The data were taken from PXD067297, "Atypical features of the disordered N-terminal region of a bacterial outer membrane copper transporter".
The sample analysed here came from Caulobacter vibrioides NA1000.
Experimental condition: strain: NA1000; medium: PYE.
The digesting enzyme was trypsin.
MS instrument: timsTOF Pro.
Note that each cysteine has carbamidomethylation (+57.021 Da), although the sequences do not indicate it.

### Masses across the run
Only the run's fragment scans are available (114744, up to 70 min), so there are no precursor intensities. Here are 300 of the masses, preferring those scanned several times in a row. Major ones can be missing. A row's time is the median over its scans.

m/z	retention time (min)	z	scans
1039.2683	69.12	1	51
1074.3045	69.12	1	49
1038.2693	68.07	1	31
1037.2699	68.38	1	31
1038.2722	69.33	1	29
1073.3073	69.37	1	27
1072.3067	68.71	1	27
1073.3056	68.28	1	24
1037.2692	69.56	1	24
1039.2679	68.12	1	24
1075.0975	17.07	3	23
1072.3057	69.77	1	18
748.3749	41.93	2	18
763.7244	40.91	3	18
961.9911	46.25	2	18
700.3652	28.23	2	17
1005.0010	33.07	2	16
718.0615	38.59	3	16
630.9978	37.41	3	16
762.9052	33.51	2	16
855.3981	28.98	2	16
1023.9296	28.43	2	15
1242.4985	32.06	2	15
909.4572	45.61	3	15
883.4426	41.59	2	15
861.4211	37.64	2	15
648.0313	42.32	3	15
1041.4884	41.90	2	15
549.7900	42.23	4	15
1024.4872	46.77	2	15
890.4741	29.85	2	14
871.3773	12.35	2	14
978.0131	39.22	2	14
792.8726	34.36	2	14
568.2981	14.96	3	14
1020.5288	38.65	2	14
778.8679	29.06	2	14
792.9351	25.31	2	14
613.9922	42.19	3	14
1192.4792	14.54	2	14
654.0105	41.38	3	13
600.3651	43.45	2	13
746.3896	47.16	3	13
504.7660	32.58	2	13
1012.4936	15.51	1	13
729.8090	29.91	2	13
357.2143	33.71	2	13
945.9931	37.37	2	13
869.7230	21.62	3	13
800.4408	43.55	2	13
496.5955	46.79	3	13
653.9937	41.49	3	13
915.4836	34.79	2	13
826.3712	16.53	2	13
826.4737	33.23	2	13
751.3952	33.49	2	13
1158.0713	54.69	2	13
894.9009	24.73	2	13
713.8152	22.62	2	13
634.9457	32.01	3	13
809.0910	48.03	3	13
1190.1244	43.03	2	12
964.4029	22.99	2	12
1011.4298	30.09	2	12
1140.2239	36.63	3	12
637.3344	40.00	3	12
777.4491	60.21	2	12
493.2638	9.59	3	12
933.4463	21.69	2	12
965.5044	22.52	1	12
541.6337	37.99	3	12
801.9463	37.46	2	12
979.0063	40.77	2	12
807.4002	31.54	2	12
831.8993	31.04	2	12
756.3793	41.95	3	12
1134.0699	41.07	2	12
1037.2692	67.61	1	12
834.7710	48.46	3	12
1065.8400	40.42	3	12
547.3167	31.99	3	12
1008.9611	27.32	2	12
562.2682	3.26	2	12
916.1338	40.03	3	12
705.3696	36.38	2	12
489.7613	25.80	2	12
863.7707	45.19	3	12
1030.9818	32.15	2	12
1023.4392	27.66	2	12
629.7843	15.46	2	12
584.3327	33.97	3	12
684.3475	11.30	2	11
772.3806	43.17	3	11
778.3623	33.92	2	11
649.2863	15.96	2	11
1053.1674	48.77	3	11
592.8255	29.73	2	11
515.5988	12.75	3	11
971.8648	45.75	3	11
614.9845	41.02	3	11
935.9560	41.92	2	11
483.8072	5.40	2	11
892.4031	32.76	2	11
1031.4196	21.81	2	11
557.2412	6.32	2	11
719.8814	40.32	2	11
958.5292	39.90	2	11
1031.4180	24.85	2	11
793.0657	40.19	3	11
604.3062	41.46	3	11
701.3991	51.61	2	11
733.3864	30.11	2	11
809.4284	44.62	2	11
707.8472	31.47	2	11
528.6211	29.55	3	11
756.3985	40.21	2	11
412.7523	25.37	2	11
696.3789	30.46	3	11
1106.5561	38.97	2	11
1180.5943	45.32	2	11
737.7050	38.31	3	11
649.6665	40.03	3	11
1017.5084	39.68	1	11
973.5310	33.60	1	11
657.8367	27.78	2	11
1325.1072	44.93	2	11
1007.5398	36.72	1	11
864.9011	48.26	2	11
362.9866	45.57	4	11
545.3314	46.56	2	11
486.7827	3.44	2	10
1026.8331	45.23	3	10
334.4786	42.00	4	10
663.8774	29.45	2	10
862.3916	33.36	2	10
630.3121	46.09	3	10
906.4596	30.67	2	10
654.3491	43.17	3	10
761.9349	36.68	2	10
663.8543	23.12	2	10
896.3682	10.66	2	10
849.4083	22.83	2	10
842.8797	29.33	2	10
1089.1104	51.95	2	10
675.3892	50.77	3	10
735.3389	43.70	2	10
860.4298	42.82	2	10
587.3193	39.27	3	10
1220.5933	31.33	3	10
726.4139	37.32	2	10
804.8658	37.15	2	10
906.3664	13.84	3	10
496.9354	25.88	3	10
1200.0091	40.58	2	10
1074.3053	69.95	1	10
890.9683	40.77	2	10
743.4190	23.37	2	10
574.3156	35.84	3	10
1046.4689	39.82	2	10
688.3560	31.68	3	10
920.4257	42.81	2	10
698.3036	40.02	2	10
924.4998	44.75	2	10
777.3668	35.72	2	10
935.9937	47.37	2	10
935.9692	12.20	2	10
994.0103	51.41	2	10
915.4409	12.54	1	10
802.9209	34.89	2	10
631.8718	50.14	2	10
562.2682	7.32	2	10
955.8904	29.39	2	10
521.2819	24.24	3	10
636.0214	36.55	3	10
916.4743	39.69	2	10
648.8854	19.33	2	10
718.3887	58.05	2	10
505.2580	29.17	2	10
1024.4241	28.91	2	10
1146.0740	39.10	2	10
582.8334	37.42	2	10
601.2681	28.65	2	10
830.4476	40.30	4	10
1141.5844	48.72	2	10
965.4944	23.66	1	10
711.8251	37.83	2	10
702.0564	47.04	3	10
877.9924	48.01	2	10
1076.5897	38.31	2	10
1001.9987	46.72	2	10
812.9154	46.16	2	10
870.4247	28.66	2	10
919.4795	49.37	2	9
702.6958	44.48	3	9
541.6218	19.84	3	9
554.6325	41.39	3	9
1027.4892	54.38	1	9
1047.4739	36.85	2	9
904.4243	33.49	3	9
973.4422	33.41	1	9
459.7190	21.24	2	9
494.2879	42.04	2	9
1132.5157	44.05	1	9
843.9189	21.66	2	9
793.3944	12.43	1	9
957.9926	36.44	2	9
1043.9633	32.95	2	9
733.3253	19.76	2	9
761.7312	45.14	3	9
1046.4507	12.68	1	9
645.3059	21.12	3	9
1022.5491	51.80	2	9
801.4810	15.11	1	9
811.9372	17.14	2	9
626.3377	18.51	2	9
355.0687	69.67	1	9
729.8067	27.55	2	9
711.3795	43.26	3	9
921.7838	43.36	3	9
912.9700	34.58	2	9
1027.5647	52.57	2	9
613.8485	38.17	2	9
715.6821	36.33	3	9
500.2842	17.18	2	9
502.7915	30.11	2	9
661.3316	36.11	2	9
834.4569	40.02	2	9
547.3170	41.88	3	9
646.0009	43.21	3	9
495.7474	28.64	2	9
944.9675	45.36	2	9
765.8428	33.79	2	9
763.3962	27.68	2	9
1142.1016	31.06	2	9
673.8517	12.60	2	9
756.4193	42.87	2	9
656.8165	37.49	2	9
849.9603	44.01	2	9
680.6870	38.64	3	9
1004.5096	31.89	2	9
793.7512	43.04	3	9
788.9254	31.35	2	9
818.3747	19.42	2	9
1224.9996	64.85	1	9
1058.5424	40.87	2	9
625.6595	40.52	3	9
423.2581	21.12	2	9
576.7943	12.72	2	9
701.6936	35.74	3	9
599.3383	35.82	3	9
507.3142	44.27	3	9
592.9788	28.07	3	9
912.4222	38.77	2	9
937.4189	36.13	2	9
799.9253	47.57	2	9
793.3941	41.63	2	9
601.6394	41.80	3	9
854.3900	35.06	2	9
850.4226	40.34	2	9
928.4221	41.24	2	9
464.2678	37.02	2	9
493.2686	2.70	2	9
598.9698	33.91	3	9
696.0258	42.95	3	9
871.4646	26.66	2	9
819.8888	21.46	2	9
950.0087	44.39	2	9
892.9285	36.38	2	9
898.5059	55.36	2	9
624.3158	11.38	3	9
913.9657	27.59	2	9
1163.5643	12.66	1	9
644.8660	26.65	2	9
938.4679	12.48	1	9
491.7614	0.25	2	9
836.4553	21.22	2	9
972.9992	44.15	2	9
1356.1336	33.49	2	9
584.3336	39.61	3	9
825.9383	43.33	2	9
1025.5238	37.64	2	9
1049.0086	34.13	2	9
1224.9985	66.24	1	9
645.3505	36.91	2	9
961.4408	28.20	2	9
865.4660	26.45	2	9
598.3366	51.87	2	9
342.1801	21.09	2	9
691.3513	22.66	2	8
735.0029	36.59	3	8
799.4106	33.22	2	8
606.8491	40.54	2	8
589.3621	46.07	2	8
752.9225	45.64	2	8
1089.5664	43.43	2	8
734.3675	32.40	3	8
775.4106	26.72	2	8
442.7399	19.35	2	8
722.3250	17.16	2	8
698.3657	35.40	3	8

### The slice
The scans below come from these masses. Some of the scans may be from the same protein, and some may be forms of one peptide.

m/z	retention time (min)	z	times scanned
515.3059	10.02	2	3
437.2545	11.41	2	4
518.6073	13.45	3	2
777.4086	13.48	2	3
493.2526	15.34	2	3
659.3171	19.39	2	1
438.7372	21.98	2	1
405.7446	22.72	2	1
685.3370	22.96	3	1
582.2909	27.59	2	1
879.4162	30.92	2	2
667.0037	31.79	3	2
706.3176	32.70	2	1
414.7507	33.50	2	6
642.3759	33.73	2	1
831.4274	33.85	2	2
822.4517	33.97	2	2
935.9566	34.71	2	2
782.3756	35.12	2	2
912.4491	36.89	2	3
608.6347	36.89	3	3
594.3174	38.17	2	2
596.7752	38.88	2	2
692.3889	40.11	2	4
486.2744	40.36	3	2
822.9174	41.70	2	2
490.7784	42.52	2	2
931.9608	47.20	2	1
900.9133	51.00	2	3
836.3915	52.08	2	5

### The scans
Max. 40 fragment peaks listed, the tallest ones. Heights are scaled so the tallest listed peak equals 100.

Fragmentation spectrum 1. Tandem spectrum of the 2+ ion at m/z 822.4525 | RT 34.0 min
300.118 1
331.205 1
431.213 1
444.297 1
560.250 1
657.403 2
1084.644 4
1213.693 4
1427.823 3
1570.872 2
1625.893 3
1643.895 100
Peak assignments: 331.21 y3, 444.30 y4, 657.40 y6, 1084.64 y10, 1213.69 y11, 1427.82 y13, 431.21 b4, 560.25 b5, 300.12 b3-H2O, 1643.90 parent
Candidate peptides:
#1 TDTLEGLKENVIVGR (90%)
From: DNA-directed RNA polymerase subunit beta' (rpoC, Q9AAU1)

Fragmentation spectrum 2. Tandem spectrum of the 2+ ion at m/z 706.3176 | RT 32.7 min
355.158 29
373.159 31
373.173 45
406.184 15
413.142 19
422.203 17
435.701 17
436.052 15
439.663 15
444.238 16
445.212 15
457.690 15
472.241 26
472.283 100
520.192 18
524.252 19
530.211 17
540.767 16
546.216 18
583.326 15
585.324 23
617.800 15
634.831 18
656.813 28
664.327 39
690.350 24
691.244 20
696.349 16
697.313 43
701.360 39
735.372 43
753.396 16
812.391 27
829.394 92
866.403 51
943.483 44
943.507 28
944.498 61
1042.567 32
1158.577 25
Peak assignments: 422.20 y3, 664.33 y5, 866.40 y7, 546.22 b5
Candidate peptides:
#1 VADEMMAELQM(+15.99)K (90%)
From: DNA-directed RNA polymerase subunit beta' (rpoC, Q9AAU1)

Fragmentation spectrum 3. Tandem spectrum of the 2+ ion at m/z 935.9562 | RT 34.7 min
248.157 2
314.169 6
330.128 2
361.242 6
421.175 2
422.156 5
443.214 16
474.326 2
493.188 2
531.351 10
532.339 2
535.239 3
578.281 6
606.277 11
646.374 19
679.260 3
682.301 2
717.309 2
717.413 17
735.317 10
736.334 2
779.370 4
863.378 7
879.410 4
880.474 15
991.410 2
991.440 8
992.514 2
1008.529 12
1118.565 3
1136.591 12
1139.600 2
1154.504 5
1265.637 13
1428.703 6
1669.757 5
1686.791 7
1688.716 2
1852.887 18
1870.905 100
Peak assignments: 248.16 y2, 361.24 y3, 474.33 y4, 531.35 y5, 646.37 y6, 717.41 y7, 880.47 y8, 1008.53 y9, 1136.59 y10, 1265.64 y11, 1428.70 y12, 779.37 y13²⁺, 1686.79 y14, 879.41 y15²⁺, 314.17 b3, 443.21 b4, 606.28 b5, 735.32 b6, 863.38 b7, 991.44 b8, 1154.50 b9, 1118.57 y10-H2O, 1669.76 y14-NH3, 717.31 b6-H2O, 578.28 a5, 1870.91 parent, 330.13 internal AEE, 422.16 internal EEY, 493.19 internal AEEY
Candidate peptides:
#1 LAEEYEQQYADGLITK (99%)
From: DNA-directed RNA polymerase subunit beta' (rpoC, Q9AAU1)

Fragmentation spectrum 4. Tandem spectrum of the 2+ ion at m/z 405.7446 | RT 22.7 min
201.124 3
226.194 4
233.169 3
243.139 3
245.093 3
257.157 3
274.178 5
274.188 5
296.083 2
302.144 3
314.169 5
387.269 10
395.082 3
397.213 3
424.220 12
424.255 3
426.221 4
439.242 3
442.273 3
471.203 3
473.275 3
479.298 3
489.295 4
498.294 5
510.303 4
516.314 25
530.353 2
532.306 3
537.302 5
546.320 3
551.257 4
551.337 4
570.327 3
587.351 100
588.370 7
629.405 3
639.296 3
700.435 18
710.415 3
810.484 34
Peak assignments: none made
Candidate peptides: none found

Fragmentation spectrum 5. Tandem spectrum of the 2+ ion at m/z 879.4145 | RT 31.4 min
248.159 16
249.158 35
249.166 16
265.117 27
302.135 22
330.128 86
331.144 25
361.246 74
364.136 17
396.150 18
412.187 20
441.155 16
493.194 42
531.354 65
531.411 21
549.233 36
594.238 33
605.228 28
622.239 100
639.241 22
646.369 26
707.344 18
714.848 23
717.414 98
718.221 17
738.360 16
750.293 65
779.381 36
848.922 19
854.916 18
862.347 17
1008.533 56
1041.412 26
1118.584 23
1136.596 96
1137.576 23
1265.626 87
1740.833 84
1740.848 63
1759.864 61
Compared with scan 3, this peptide measures about 113.08 Da lighter. Recurring here: that scan's y3, y5, y6, y7, y9, y10, y11 and y13²⁺. Moved by the same mass: scan 3's b4 to 330.13 (b3 here), b5 to 493.19 (b4 here), b6 to 622.24 (b5 here), b7 to 750.29 (b6 here), b9 to 1041.41 (b8 here).
Peak assignments: 248.16 y2, 361.25 y3, 531.35 y5, 646.37 y6, 717.41 y7, 1008.53 y9, 1136.60 y10, 1265.63 y11, 714.85 y12²⁺, 779.38 y13²⁺, 330.13 b3, 493.19 b4, 622.24 b5, 750.29 b6, 1041.41 b8, 1118.58 y10-H2O, 302.14 a3, 594.24 a5, 549.23 internal YEQQ
Candidate peptides:
#1 AEEYEQQYADGLITK (99%)
From: DNA-directed RNA polymerase subunit beta' (rpoC, Q9AAU1)

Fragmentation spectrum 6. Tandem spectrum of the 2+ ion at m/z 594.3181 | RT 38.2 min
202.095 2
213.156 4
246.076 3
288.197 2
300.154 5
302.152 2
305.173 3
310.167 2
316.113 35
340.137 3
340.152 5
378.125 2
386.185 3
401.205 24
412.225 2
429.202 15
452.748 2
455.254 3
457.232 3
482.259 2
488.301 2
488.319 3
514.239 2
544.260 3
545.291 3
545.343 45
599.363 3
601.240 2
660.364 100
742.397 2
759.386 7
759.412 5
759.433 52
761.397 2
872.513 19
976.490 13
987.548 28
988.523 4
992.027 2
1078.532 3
Peak assignments: 488.32 y4, 545.34 y5, 660.36 y6, 759.43 y7, 872.51 y8, 987.55 y9, 316.11 b3, 429.20 b4, 742.40 y7-NH3, 401.21 a4, 457.23 internal EDLV
Candidate peptides:
#1 AEDLVDGLSIR (99%)
From: DNA-directed RNA polymerase subunit beta' (rpoC, Q9AAU1)

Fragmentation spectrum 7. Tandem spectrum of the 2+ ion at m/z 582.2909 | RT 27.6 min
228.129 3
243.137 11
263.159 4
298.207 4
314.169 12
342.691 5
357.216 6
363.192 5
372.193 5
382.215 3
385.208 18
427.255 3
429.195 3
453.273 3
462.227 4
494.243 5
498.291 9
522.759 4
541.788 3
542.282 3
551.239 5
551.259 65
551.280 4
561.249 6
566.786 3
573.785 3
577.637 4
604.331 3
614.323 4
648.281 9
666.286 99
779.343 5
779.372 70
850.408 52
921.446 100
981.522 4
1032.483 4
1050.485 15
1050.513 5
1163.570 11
Peak assignments: 363.19 y3, 494.24 y4, 551.26 y5, 666.29 y6, 779.37 y7, 850.41 y8, 921.45 y9, 1050.49 y10, 243.14 b2, 314.17 b3, 385.21 b4, 498.29 b5, 648.28 y6-H2O, 1032.48 y10-H2O, 1163.57 parent
Candidate peptides:
#1 LEAALDGMTSR (99%)
From: Glycosyltransferase (CCNA_03277, A0A0H3CEG8)

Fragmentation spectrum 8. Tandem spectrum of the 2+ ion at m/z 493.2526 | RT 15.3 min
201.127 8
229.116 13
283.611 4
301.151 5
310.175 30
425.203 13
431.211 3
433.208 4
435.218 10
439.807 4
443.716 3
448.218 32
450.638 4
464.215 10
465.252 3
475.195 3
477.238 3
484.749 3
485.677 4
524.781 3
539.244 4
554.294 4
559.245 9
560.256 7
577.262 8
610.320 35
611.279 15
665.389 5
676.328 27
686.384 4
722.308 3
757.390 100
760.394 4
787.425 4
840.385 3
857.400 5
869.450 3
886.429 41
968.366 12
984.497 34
Peak assignments: 310.18 y2, 425.20 y3, 610.32 y5, 757.39 y6, 886.43 y7, 443.72 y7²⁺, 229.12 b2, 433.21 b4, 676.33 b6, 201.13 a2, 301.15 internal GKD, 448.22 internal FGKD, 464.22 internal GKDY
Candidate peptides:
#1 VEFGKDYK (99%)
From: DNA-directed RNA polymerase subunit beta' (rpoC, Q9AAU1)

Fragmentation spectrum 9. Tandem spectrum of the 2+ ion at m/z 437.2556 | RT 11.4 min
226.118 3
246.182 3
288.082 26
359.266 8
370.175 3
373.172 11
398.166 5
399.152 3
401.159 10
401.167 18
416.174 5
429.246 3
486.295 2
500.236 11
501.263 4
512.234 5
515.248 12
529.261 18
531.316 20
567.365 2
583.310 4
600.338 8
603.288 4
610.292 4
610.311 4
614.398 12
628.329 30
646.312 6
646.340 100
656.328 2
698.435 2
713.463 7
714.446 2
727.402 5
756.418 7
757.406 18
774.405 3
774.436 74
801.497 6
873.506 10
Peak assignments: 246.18 y2, 359.27 y3, 531.32 y5, 646.34 y6, 774.44 y7, 515.25 b5, 628.33 b6, 727.40 b7, 757.41 y7-NH3, 600.34 a6, 873.51 parent, 288.08 internal DGD, 401.17 internal DGDL
Candidate peptides:
#1 VKDGDLVK (99%)
From: DNA-directed RNA polymerase subunit beta' (rpoC, Q9AAU1)

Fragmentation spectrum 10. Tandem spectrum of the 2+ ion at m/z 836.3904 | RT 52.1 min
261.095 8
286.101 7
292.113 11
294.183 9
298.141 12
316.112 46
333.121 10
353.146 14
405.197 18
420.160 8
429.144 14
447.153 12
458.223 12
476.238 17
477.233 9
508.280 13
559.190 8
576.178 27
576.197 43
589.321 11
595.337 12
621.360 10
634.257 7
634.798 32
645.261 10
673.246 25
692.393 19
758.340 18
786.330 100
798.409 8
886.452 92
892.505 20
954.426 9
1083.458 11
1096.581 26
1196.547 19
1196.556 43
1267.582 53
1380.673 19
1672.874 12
Peak assignments: 292.11 y3, 405.20 y4, 476.24 y5, 589.32 y6, 886.45 y9, 1096.58 y11, 316.11 b3, 447.15 b4, 576.20 b5, 673.25 b6, 786.33 b7, 954.43 b9, 1083.46 b10, 1196.55 b11, 1267.58 b12, 1380.67 b13, 458.22 y5-H2O, 429.14 b4-H2O, 758.34 a7, 298.14 internal PAE, 621.36 internal PLPAEI
Candidate peptides:
#1 EDAMEPLPAEIALSDA (99%)
From: DNA-directed RNA polymerase subunit beta' (rpoC, Q9AAU1)

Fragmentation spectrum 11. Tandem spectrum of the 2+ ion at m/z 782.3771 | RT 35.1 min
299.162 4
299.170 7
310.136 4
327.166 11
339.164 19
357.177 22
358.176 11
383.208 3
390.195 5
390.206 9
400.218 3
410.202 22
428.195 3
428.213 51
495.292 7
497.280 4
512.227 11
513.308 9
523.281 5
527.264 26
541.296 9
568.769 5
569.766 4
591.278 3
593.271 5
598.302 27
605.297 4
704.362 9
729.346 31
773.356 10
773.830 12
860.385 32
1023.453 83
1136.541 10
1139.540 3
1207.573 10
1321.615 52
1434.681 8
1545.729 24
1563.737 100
Peak assignments: 390.21 y4, 527.26 y5, 598.30 y6, 729.35 y7, 860.39 y8, 1023.45 y9, 512.23 y9²⁺, 1136.54 y10, 568.77 y10²⁺, 1207.57 y11, 1321.62 y12, 1434.68 y13, 357.18 b3, 428.21 b4, 541.30 b5, 704.36 b6, 339.16 b3-H2O, 410.20 b4-H2O, 523.28 b5-H2O, 400.22 a4, 773.36 parent-H2O²⁺, 1563.74 parent, 299.17 internal INA
Candidate peptides:
#1 EINAIYMMAHSGAR (99%)
From: DNA-directed RNA polymerase subunit beta' (rpoC, Q9AAU1)

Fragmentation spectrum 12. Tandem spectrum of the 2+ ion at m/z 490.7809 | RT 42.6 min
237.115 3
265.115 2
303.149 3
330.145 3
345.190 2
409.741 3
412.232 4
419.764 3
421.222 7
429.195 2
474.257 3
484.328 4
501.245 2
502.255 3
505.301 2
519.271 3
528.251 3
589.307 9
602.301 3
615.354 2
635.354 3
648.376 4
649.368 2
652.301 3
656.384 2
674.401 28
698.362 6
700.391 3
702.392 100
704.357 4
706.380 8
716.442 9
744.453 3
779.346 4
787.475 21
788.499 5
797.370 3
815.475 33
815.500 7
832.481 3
Peak assignments: 716.44 y6, 265.12 b2, 421.22 b3, 589.31 b5, 702.39 b6, 815.48 b7, 501.25 b4-NH3, 674.40 a6, 787.48 a7
Candidate peptides:
#1 TYRPALIF (98%)
From: Glycosyltransferase (CCNA_03277, A0A0H3CEG8)

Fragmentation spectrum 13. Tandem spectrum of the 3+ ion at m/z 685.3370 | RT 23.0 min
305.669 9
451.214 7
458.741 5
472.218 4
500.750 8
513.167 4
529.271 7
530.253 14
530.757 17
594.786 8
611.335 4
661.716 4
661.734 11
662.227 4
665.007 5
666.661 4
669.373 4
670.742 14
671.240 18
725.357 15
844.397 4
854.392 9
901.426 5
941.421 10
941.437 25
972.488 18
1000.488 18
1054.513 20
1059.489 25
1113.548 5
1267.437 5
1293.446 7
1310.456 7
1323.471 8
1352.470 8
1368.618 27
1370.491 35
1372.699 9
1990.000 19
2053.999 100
Peak assignments: 305.67 y5²⁺, 725.36 y6, 854.39 y7, 941.44 y8, 1054.51 y9, 529.27 b5, 844.40 b8, 901.43 b9, 451.21 b9²⁺, 1000.49 b10, 500.75 b10²⁺, 972.49 a10, 2054.00 parent
Candidate peptides:
#1 GSDLRPAM(+15.99)GVLSEDGSYKR (90%)
From: DNA-directed RNA polymerase subunit beta' (rpoC, Q9AAU1)

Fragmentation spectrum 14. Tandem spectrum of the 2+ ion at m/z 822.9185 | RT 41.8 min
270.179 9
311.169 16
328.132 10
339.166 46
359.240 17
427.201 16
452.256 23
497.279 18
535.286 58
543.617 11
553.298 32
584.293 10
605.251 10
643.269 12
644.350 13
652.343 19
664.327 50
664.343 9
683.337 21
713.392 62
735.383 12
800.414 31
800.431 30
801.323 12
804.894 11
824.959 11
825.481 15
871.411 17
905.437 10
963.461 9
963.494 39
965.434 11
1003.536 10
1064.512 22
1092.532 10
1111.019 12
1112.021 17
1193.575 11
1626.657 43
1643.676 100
Peak assignments: 359.24 y3, 713.39 y6, 800.43 y7, 963.49 y8, 1092.53 y9, 1193.58 y10, 339.17 b3, 452.26 b4, 553.30 b5, 535.29 b5-H2O, 664.33 b6-H2O, 311.17 a3
Candidate peptides:
#1 (-17.03)-QQVLTEYSPQELAR (99%)
From: Glycosyltransferase (CCNA_03277, A0A0H3CEG8)

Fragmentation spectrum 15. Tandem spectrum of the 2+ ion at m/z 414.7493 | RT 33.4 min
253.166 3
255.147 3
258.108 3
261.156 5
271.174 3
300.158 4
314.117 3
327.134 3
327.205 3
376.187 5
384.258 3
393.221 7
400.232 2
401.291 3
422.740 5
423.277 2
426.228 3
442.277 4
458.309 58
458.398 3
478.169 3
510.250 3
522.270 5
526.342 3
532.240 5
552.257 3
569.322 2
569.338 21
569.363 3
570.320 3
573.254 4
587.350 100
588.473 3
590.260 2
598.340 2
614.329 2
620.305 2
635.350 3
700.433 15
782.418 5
Peak assignments: 401.29 y3, 458.31 y4, 587.35 y5, 700.43 y6, 271.17 y2-NH3, 384.26 y3-NH3, 569.34 y5-H2O, 570.32 y5-NH3, 300.16 internal LEG
Candidate peptides:
#1 GALEGLIR (99%)
From: Glycosyltransferase (CCNA_03277, A0A0H3CEG8)

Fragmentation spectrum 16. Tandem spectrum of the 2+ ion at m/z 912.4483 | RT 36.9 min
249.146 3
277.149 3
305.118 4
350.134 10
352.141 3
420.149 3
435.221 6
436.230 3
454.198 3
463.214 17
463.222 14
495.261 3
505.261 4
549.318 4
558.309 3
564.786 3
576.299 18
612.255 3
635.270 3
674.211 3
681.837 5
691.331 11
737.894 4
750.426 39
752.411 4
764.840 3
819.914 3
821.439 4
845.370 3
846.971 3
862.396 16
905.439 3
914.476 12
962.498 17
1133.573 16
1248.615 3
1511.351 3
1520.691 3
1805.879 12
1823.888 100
Peak assignments: 750.43 y6, 962.50 y8, 1133.57 y10, 1248.62 y11, 737.89 y13²⁺, 350.13 b3, 463.22 b4, 576.30 b5, 691.33 b6, 862.40 b8, 845.37 b8-NH3, 435.22 a4, 1823.89 parent
Candidate peptides:
#1 GEYIIDGNPDPHDILR (90%)
From: DNA-directed RNA polymerase subunit beta' (rpoC, Q9AAU1)

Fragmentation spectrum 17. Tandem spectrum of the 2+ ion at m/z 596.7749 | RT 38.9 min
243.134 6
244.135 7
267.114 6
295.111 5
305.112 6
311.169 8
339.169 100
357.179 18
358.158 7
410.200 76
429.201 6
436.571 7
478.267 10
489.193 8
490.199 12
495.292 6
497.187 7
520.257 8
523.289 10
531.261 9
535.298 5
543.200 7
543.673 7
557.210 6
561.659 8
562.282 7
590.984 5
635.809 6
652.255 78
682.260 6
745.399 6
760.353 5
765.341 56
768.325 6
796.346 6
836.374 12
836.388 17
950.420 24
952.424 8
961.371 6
Compared with scan 11, this peptide measures about 371.20 Da lighter. Shared peaks include scan 11's b3. Shifted by that mass: scan 11's y8 to 489.19 (y4 here), y9 to 652.26 (y5 here), y10 to 765.34 (y6 here), y11 to 836.37 (y7 here), y12 to 950.42 (y8 here).
Peak assignments: 358.16 y3, 489.19 y4, 652.26 y5, 765.34 y6, 836.37 y7, 950.42 y8, 243.13 b2, 357.18 b3, 339.17 b3-H2O, 410.20 b4-H2O, 523.29 b5-H2O, 267.11 internal YM-CO, 295.11 internal YM, 497.19 internal YMMA
Candidate peptides:
#1 EINAIYMMAH (99%)
From: DNA-directed RNA polymerase subunit beta' (rpoC, Q9AAU1)

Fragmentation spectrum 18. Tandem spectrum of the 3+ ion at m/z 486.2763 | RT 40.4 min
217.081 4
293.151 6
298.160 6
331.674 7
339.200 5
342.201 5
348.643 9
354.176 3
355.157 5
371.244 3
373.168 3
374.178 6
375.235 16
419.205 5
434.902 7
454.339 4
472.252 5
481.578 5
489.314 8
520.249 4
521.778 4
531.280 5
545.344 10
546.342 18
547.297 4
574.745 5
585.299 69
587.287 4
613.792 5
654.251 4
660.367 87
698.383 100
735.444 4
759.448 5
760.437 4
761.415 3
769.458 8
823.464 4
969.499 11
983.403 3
Compared with scan 6, this peptide measures about 269.19 Da heavier. Recurring here: that scan's y5 and y6. Moved by the same mass: scan 6's b3 to 585.30 (b5 here), b4 to 698.38 (b6 here).
Peak assignments: 375.24 y3, 545.34 y5, 660.37 y6, 585.30 b5, 293.15 b5²⁺, 698.38 b6, 969.50 b9
Candidate peptides:
#1 IRAEDLVDGLSIR (99%)
From: DNA-directed RNA polymerase subunit beta' (rpoC, Q9AAU1)

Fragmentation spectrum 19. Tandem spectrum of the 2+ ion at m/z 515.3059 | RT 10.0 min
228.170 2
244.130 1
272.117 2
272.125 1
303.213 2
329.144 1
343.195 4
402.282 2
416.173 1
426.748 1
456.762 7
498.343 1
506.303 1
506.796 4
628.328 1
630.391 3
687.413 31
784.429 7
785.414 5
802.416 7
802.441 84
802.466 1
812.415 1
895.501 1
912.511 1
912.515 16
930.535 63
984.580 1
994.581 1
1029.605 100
Against scan 9, this peptide measures about 156.10 Da heavier. The peaks in common include scan 9's b6. Shifted by that mass: that scan's y2 to 402.28 (y3 here), y5 to 687.41 (y6 here), y6 to 802.44 (y7 here), y7 to 930.54 (y8 here).
Peak assignments: 303.21 y2, 402.28 y3, 630.39 y5, 687.41 y6, 802.44 y7, 930.54 y8, 228.17 b2, 343.20 b3, 628.33 b6, 498.34 y4-NH3, 784.43 y7-H2O, 785.41 y7-NH3, 456.76 y8-H2O²⁺, 506.30 parent-H2O²⁺, 506.80 parent-NH3²⁺, 1029.61 parent, 244.13 internal KD, 416.17 internal KDGD
Candidate peptides:
#1 VKDGDLVKR (99%)
From: DNA-directed RNA polymerase subunit beta' (rpoC, Q9AAU1)

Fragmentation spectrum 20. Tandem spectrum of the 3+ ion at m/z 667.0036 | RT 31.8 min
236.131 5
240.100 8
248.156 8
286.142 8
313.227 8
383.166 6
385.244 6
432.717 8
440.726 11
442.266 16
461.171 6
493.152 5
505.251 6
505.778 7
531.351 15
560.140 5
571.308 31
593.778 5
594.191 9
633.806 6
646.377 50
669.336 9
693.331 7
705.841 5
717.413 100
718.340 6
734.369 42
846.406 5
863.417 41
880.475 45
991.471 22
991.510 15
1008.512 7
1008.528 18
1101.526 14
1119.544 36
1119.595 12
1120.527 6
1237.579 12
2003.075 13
Relative to scan 3, this peptide measures about 128.09 Da heavier. Recurring here: that scan's y2, y5, y6, y7, y8 and y9. Moved by the same mass: scan 3's b3 to 442.27 (b4 here), b4 to 571.31 (b5 here), b5 to 734.37 (b6 here), b6 to 863.42 (b7 here), b7 to 991.47 (b8 here).
Peak assignments: 248.16 y2, 531.35 y5, 646.38 y6, 717.41 y7, 880.48 y8, 1008.53 y9, 313.23 b3, 442.27 b4, 571.31 b5, 734.37 b6, 863.42 b7, 991.47 b8, 1119.54 b9, 991.51 y9-NH3, 705.84 y12-H2O²⁺, 1101.53 b9-H2O, 286.14 internal DGL, 385.24 internal GLIT
Candidate peptides:
#1 KLAEEYEQQYADGLITK (99%)
From: DNA-directed RNA polymerase subunit beta' (rpoC, Q9AAU1)

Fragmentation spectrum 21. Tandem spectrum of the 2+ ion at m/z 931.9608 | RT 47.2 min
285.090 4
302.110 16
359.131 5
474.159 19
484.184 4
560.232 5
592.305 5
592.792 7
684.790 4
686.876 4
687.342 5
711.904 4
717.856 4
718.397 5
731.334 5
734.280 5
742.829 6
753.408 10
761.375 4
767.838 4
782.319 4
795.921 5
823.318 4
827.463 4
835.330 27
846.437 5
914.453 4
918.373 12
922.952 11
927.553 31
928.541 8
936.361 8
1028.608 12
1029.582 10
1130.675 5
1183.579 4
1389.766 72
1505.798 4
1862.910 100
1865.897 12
Peak assignments: 927.55 y9, 1028.61 y10, 1389.77 y13, 359.13 b3, 474.16 b4, 734.28 b6, 835.33 b7, 936.36 b8, 686.88 y13-NH3²⁺, 918.37 b8-H2O, 922.95 parent-H2O²⁺, 1862.91 parent
Candidate peptides:
#1 GDWDPYTTPIITEVAGK (90%)
From: DNA-directed RNA polymerase subunit beta' (rpoC, Q9AAU1)

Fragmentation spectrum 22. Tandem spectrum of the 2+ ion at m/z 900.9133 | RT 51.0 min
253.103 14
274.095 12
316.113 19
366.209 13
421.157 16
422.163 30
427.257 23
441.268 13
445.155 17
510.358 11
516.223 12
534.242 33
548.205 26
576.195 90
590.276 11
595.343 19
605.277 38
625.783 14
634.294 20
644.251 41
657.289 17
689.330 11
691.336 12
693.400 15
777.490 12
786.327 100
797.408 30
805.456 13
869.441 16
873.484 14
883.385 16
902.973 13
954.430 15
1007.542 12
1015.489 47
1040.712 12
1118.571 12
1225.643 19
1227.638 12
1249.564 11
Relative to scan 10, the neutral mass is about 129.05 Da heavier. Recurring here: scan 10's b3, b5, b7 and b9. Shifted by that mass: scan 10's y3 to 421.16 (y4 here), y4 to 534.24 (y5 here), y5 to 605.28 (y6 here), y9 to 1015.49 (y10 here), y11 to 1225.64 (y12 here).
Peak assignments: 421.16 y4, 534.24 y5, 605.28 y6, 1015.49 y10, 1225.64 y12, 316.11 b3, 576.20 b5, 786.33 b7, 883.39 b8, 954.43 b9, 516.22 y5-H2O, 1249.56 b12-H2O, 548.21 a5, 427.26 internal EIAL, 595.34 internal PAEIAL
Candidate peptides:
#1 EDAMEPLPAEIALSDAE (99%)
From: DNA-directed RNA polymerase subunit beta' (rpoC, Q9AAU1)

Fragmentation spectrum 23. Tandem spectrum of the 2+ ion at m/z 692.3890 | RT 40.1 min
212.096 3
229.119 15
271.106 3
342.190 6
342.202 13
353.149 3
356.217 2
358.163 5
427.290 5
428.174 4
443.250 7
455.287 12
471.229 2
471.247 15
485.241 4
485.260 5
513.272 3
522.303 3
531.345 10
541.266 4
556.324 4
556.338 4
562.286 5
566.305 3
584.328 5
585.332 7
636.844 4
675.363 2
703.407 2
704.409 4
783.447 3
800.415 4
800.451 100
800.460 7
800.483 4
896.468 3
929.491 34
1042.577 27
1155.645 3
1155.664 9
Peak assignments: 531.35 y5, 800.45 y8, 929.49 y9, 1042.58 y10, 1155.66 y11, 229.12 b2, 342.20 b3, 455.29 b4, 584.33 b5, 427.29 a4, 556.34 a5, 356.22 internal EIL, 485.26 internal EILE
Candidate peptides:
#1 VEILEPGDTGLIK (99%)
From: DNA-directed RNA polymerase subunit beta' (rpoC, Q9AAU1)

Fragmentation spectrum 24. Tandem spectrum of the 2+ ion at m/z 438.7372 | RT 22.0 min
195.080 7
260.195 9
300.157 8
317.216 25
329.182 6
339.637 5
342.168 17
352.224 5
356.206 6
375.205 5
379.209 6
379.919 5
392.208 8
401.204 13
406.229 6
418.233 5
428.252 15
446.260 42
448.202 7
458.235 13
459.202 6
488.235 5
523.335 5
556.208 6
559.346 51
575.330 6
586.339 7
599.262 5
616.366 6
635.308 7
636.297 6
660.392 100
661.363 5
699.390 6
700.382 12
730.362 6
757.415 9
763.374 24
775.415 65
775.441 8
Against scan 1, the neutral mass is about 767.43 Da lighter. Moved by the same mass: scan 1's y10 to 317.22 (y3 here), y11 to 446.26 (y4 here), y13 to 660.39 (y6 here).
Peak assignments: 260.20 y2, 317.22 y3, 446.26 y4, 559.35 y5, 660.39 y6, 775.42 y7, 730.36 b7, 428.25 y4-H2O, 757.42 y7-H2O, 379.21 y7-H2O²⁺, 599.26 b6-H2O, 300.16 internal LEG, 401.20 internal TLEG
Candidate peptides:
#1 TDTLEGLK (99%)
From: DNA-directed RNA polymerase subunit beta' (rpoC, Q9AAU1)

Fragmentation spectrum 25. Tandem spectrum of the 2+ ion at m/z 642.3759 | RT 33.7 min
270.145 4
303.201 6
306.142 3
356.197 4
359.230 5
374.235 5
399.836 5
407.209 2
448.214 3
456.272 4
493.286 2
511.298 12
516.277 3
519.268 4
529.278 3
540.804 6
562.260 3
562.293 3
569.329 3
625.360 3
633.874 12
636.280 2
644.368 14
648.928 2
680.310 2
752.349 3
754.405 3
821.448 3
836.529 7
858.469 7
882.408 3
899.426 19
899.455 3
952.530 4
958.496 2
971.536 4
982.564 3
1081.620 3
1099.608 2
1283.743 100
Peak assignments: 303.20 y3, 374.24 y4, 511.30 y5, 836.53 y8, 448.21 b4, 540.80 b10²⁺, 569.33 b11²⁺, 1081.62 y10-NH3, 529.28 b5-H2O, 633.87 parent-NH3²⁺, 1283.74 parent
Candidate peptides:
#1 KGFDVLIHAVGK (99%)
From: Glycosyltransferase (CCNA_03277, A0A0H3CEG8)

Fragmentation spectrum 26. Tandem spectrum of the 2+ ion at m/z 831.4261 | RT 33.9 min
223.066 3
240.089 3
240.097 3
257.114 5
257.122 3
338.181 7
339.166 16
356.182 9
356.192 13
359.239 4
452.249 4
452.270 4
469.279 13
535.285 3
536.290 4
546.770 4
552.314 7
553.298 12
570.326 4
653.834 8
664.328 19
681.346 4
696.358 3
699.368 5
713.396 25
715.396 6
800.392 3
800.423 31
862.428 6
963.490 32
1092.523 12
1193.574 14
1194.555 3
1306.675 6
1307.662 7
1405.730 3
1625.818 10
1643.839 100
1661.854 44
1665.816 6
Relative to scan 14, the neutral mass is about 17.02 Da heavier. Recurring here: that scan's y3, y6, y7, y8, y9 and y10. Shifted by that mass: scan 14's b4 to 469.28, b5 to 570.33.
Peak assignments: 359.24 y3, 713.40 y6, 800.42 y7, 963.49 y8, 1092.52 y9, 546.77 y9²⁺, 1193.57 y10, 1306.68 y11, 653.83 y11²⁺, 1405.73 y12, 257.12 b2, 356.19 b3, 469.28 b4, 570.33 b5, 699.37 b6, 862.43 b7, 696.36 y6-NH3, 240.10 b2-NH3, 338.18 b3-H2O, 339.17 b3-NH3, 452.25 b4-NH3, 552.31 b5-H2O, 553.30 b5-NH3, 681.35 b6-H2O, 1661.85 parent
Candidate peptides:
#1 QQVLTEYSPQELAR (99%)
From: Glycosyltransferase (CCNA_03277, A0A0H3CEG8)

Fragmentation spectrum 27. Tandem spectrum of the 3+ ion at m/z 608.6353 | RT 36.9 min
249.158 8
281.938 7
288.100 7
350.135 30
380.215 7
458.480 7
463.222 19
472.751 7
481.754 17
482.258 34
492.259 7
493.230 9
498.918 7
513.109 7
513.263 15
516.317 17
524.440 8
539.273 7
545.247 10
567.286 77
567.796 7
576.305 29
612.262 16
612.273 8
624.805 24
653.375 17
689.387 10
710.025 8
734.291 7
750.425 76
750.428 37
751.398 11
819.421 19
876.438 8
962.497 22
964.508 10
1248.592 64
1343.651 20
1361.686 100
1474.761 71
The same neutral mass as scan 16, at another charge and at about the same time. Recurring here: that scan's b3, b4, b5, y6, y8 and y11.
Peak assignments: 516.32 y4, 653.38 y5, 750.43 y6, 962.50 y8, 481.75 y8²⁺, 567.29 y10²⁺, 1248.59 y11, 624.81 y11²⁺, 1361.69 y12, 1474.76 y13, 492.26 y13³⁺, 819.42 y14²⁺, 350.14 b3, 463.22 b4, 576.31 b5, 472.75 y8-H2O²⁺, 1343.65 y12-H2O
Candidate peptides:
#1 GEYIIDGNPDPHDILR (99%)
From: DNA-directed RNA polymerase subunit beta' (rpoC, Q9AAU1)

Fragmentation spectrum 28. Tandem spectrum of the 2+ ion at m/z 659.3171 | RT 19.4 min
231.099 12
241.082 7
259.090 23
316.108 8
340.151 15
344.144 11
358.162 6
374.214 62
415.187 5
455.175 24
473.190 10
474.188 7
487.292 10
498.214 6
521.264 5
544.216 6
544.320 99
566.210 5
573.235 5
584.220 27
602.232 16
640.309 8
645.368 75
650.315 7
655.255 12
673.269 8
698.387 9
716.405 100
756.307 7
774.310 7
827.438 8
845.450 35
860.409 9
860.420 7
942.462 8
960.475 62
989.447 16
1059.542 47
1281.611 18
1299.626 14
Peak assignments: 374.21 y3, 487.29 y4, 544.32 y5, 645.37 y6, 716.41 y7, 845.45 y8, 960.48 y9, 1059.54 y10, 259.09 b2, 358.16 b3, 473.19 b4, 602.23 b5, 673.27 b6, 774.31 b7, 698.39 y7-H2O, 827.44 y8-H2O, 942.46 y9-H2O, 521.26 y10-H2O²⁺, 241.08 b2-H2O, 340.15 b3-H2O, 455.18 b4-H2O, 584.22 b5-H2O, 655.26 b6-H2O, 756.31 b7-H2O, 231.10 a2, 650.32 parent-H2O²⁺, 344.14 internal EVD
Candidate peptides:
#1 EEVDEATGIAQR (99%)
From: DNA-directed RNA polymerase subunit beta' (rpoC, Q9AAU1)

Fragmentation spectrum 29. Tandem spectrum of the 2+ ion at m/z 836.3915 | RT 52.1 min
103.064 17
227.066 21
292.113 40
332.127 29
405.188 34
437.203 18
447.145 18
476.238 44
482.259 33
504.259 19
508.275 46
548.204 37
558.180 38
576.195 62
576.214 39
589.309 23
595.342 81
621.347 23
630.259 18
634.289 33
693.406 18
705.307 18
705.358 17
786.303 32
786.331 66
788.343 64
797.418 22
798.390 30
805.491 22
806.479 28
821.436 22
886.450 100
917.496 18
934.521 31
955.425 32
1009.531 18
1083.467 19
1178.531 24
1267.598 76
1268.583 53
Same precursor as scan 10 and at about the same time. The peaks in common include scan 10's b5, b7, b10, b12, y3, y5, y6 and y9.
Peak assignments: 292.11 y3, 476.24 y5, 589.31 y6, 886.45 y9, 576.20 b5, 786.33 b7, 1083.47 b10, 1267.60 b12, 227.07 b2-H2O, 558.18 b5-H2O, 1178.53 b11-H2O, 548.20 a5, 332.13 internal AME, 482.26 internal PAEIA, 508.28 internal PLPAE, 595.34 internal PAEIAL
Candidate peptides:
#1 EDAMEPLPAEIALSDA (90%)
From: DNA-directed RNA polymerase subunit beta' (rpoC, Q9AAU1)

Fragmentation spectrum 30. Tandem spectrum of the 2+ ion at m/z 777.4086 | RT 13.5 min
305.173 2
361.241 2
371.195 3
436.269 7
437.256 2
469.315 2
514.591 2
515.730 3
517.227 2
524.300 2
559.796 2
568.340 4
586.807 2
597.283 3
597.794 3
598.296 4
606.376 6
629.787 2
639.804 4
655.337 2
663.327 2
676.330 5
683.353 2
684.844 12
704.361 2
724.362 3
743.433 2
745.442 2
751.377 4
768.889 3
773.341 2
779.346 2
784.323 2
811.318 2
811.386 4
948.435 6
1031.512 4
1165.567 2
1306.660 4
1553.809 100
Peak assignments: 361.24 y3, 524.30 y4, 811.39 y7, 948.44 y8, 684.84 y12²⁺, 436.27 b4, 606.38 b6, 743.43 b7, 597.28 b11²⁺, 1306.66 b12, 704.36 b13²⁺, 676.33 y12-NH3²⁺, 305.17 b3-H2O, 768.89 parent-NH3²⁺, 1553.81 parent
Candidate peptides:
#1 GKHIAVHDGDYITK (99%)
From: DNA-directed RNA polymerase subunit beta' (rpoC, Q9AAU1)

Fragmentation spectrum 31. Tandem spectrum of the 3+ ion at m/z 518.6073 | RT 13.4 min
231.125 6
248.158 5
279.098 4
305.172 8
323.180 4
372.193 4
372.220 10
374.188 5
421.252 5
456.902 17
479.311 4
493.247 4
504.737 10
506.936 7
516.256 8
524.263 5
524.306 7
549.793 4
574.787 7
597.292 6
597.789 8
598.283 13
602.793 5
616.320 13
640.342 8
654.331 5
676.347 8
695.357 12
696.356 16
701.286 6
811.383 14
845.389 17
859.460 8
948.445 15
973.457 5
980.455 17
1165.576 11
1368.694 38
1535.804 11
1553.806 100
Same neutral mass as scan 30, at another charge and at about the same time. Shared peaks include that scan's b11²⁺, y4, y7 and y8.
Peak assignments: 248.16 y2, 524.31 y4, 696.36 y6, 811.38 y7, 948.45 y8, 524.26 y9²⁺, 616.32 y11²⁺, 1368.69 y12, 456.90 y12³⁺, 323.18 b3, 372.22 b7²⁺, 597.29 b11²⁺, 676.35 y12-NH3²⁺, 305.17 b3-H2O, 695.36 b13-H2O²⁺, 1553.81 parent, 421.25 internal HIAV, 597.79 b11²⁺ M+1
Candidate peptides:
#1 GKHIAVHDGDYITK (99%)
From: DNA-directed RNA polymerase subunit beta' (rpoC, Q9AAU1)

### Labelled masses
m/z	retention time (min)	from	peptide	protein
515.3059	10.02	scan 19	VKDGDLVKR	rpoC
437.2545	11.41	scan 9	VKDGDLVK	rpoC
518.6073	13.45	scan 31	GKHIAVHDGDYITK	rpoC
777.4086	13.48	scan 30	GKHIAVHDGDYITK	rpoC
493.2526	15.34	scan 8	VEFGKDYK	rpoC
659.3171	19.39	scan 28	EEVDEATGIAQR	rpoC
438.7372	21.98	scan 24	TDTLEGLK	rpoC
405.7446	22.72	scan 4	unknown	-
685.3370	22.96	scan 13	GSDLRPAM(+15.99)GVLSEDGSYKR	rpoC
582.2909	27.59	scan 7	LEAALDGMTSR	Glycosyltransferase (A0A0H3CEG8)
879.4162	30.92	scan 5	AEEYEQQYADGLITK	rpoC
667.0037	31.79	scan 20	KLAEEYEQQYADGLITK	rpoC
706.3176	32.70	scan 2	VADEMMAELQM(+15.99)K	rpoC
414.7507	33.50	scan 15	GALEGLIR	Glycosyltransferase (A0A0H3CEG8)
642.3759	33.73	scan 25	KGFDVLIHAVGK	Glycosyltransferase (A0A0H3CEG8)
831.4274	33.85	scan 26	QQVLTEYSPQELAR	Glycosyltransferase (A0A0H3CEG8)
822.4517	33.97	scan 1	TDTLEGLKENVIVGR	rpoC
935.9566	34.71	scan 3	LAEEYEQQYADGLITK	rpoC
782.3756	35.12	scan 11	EINAIYMMAHSGAR	rpoC
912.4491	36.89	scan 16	GEYIIDGNPDPHDILR	rpoC
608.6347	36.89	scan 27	GEYIIDGNPDPHDILR	rpoC
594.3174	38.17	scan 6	AEDLVDGLSIR	rpoC
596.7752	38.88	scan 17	EINAIYMMAH	rpoC
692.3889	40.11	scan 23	VEILEPGDTGLIK	rpoC
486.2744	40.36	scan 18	IRAEDLVDGLSIR	rpoC
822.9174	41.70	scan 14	(-17.03)-QQVLTEYSPQELAR	Glycosyltransferase (A0A0H3CEG8)
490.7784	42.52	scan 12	TYRPALIF	Glycosyltransferase (A0A0H3CEG8)
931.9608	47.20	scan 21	GDWDPYTTPIITEVAGK	rpoC
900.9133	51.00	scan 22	EDAMEPLPAEIALSDAE	rpoC
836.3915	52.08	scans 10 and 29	EDAMEPLPAEIALSDA	rpoC

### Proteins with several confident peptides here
- Scans 1, 2, 3, 5, 6, 8, 9, 10, 11, 13, 16, 17, 18, 19, 20, 21, 22, 23, 24, 27, 28, 29, 30 and 31: 21 peptides of DNA-directed RNA polymerase subunit beta' (rpoC, Q9AAU1). These scans cover residues 659-675, 693-704, 714-727, 998-1006, 1011-1052, 1063-1081, 1154-1161, 1189-1218, 1260-1272, 1337-1351 and 1380-1396 of its 1396 residues.
- Scans 7, 12, 14, 15, 25 and 26: 5 peptides of Glycosyltransferase (CCNA_03277, A0A0H3CEG8). These scans cover residues 82-89, 183-194, 214-221, 323-336 and 338-348 of its 349 residues.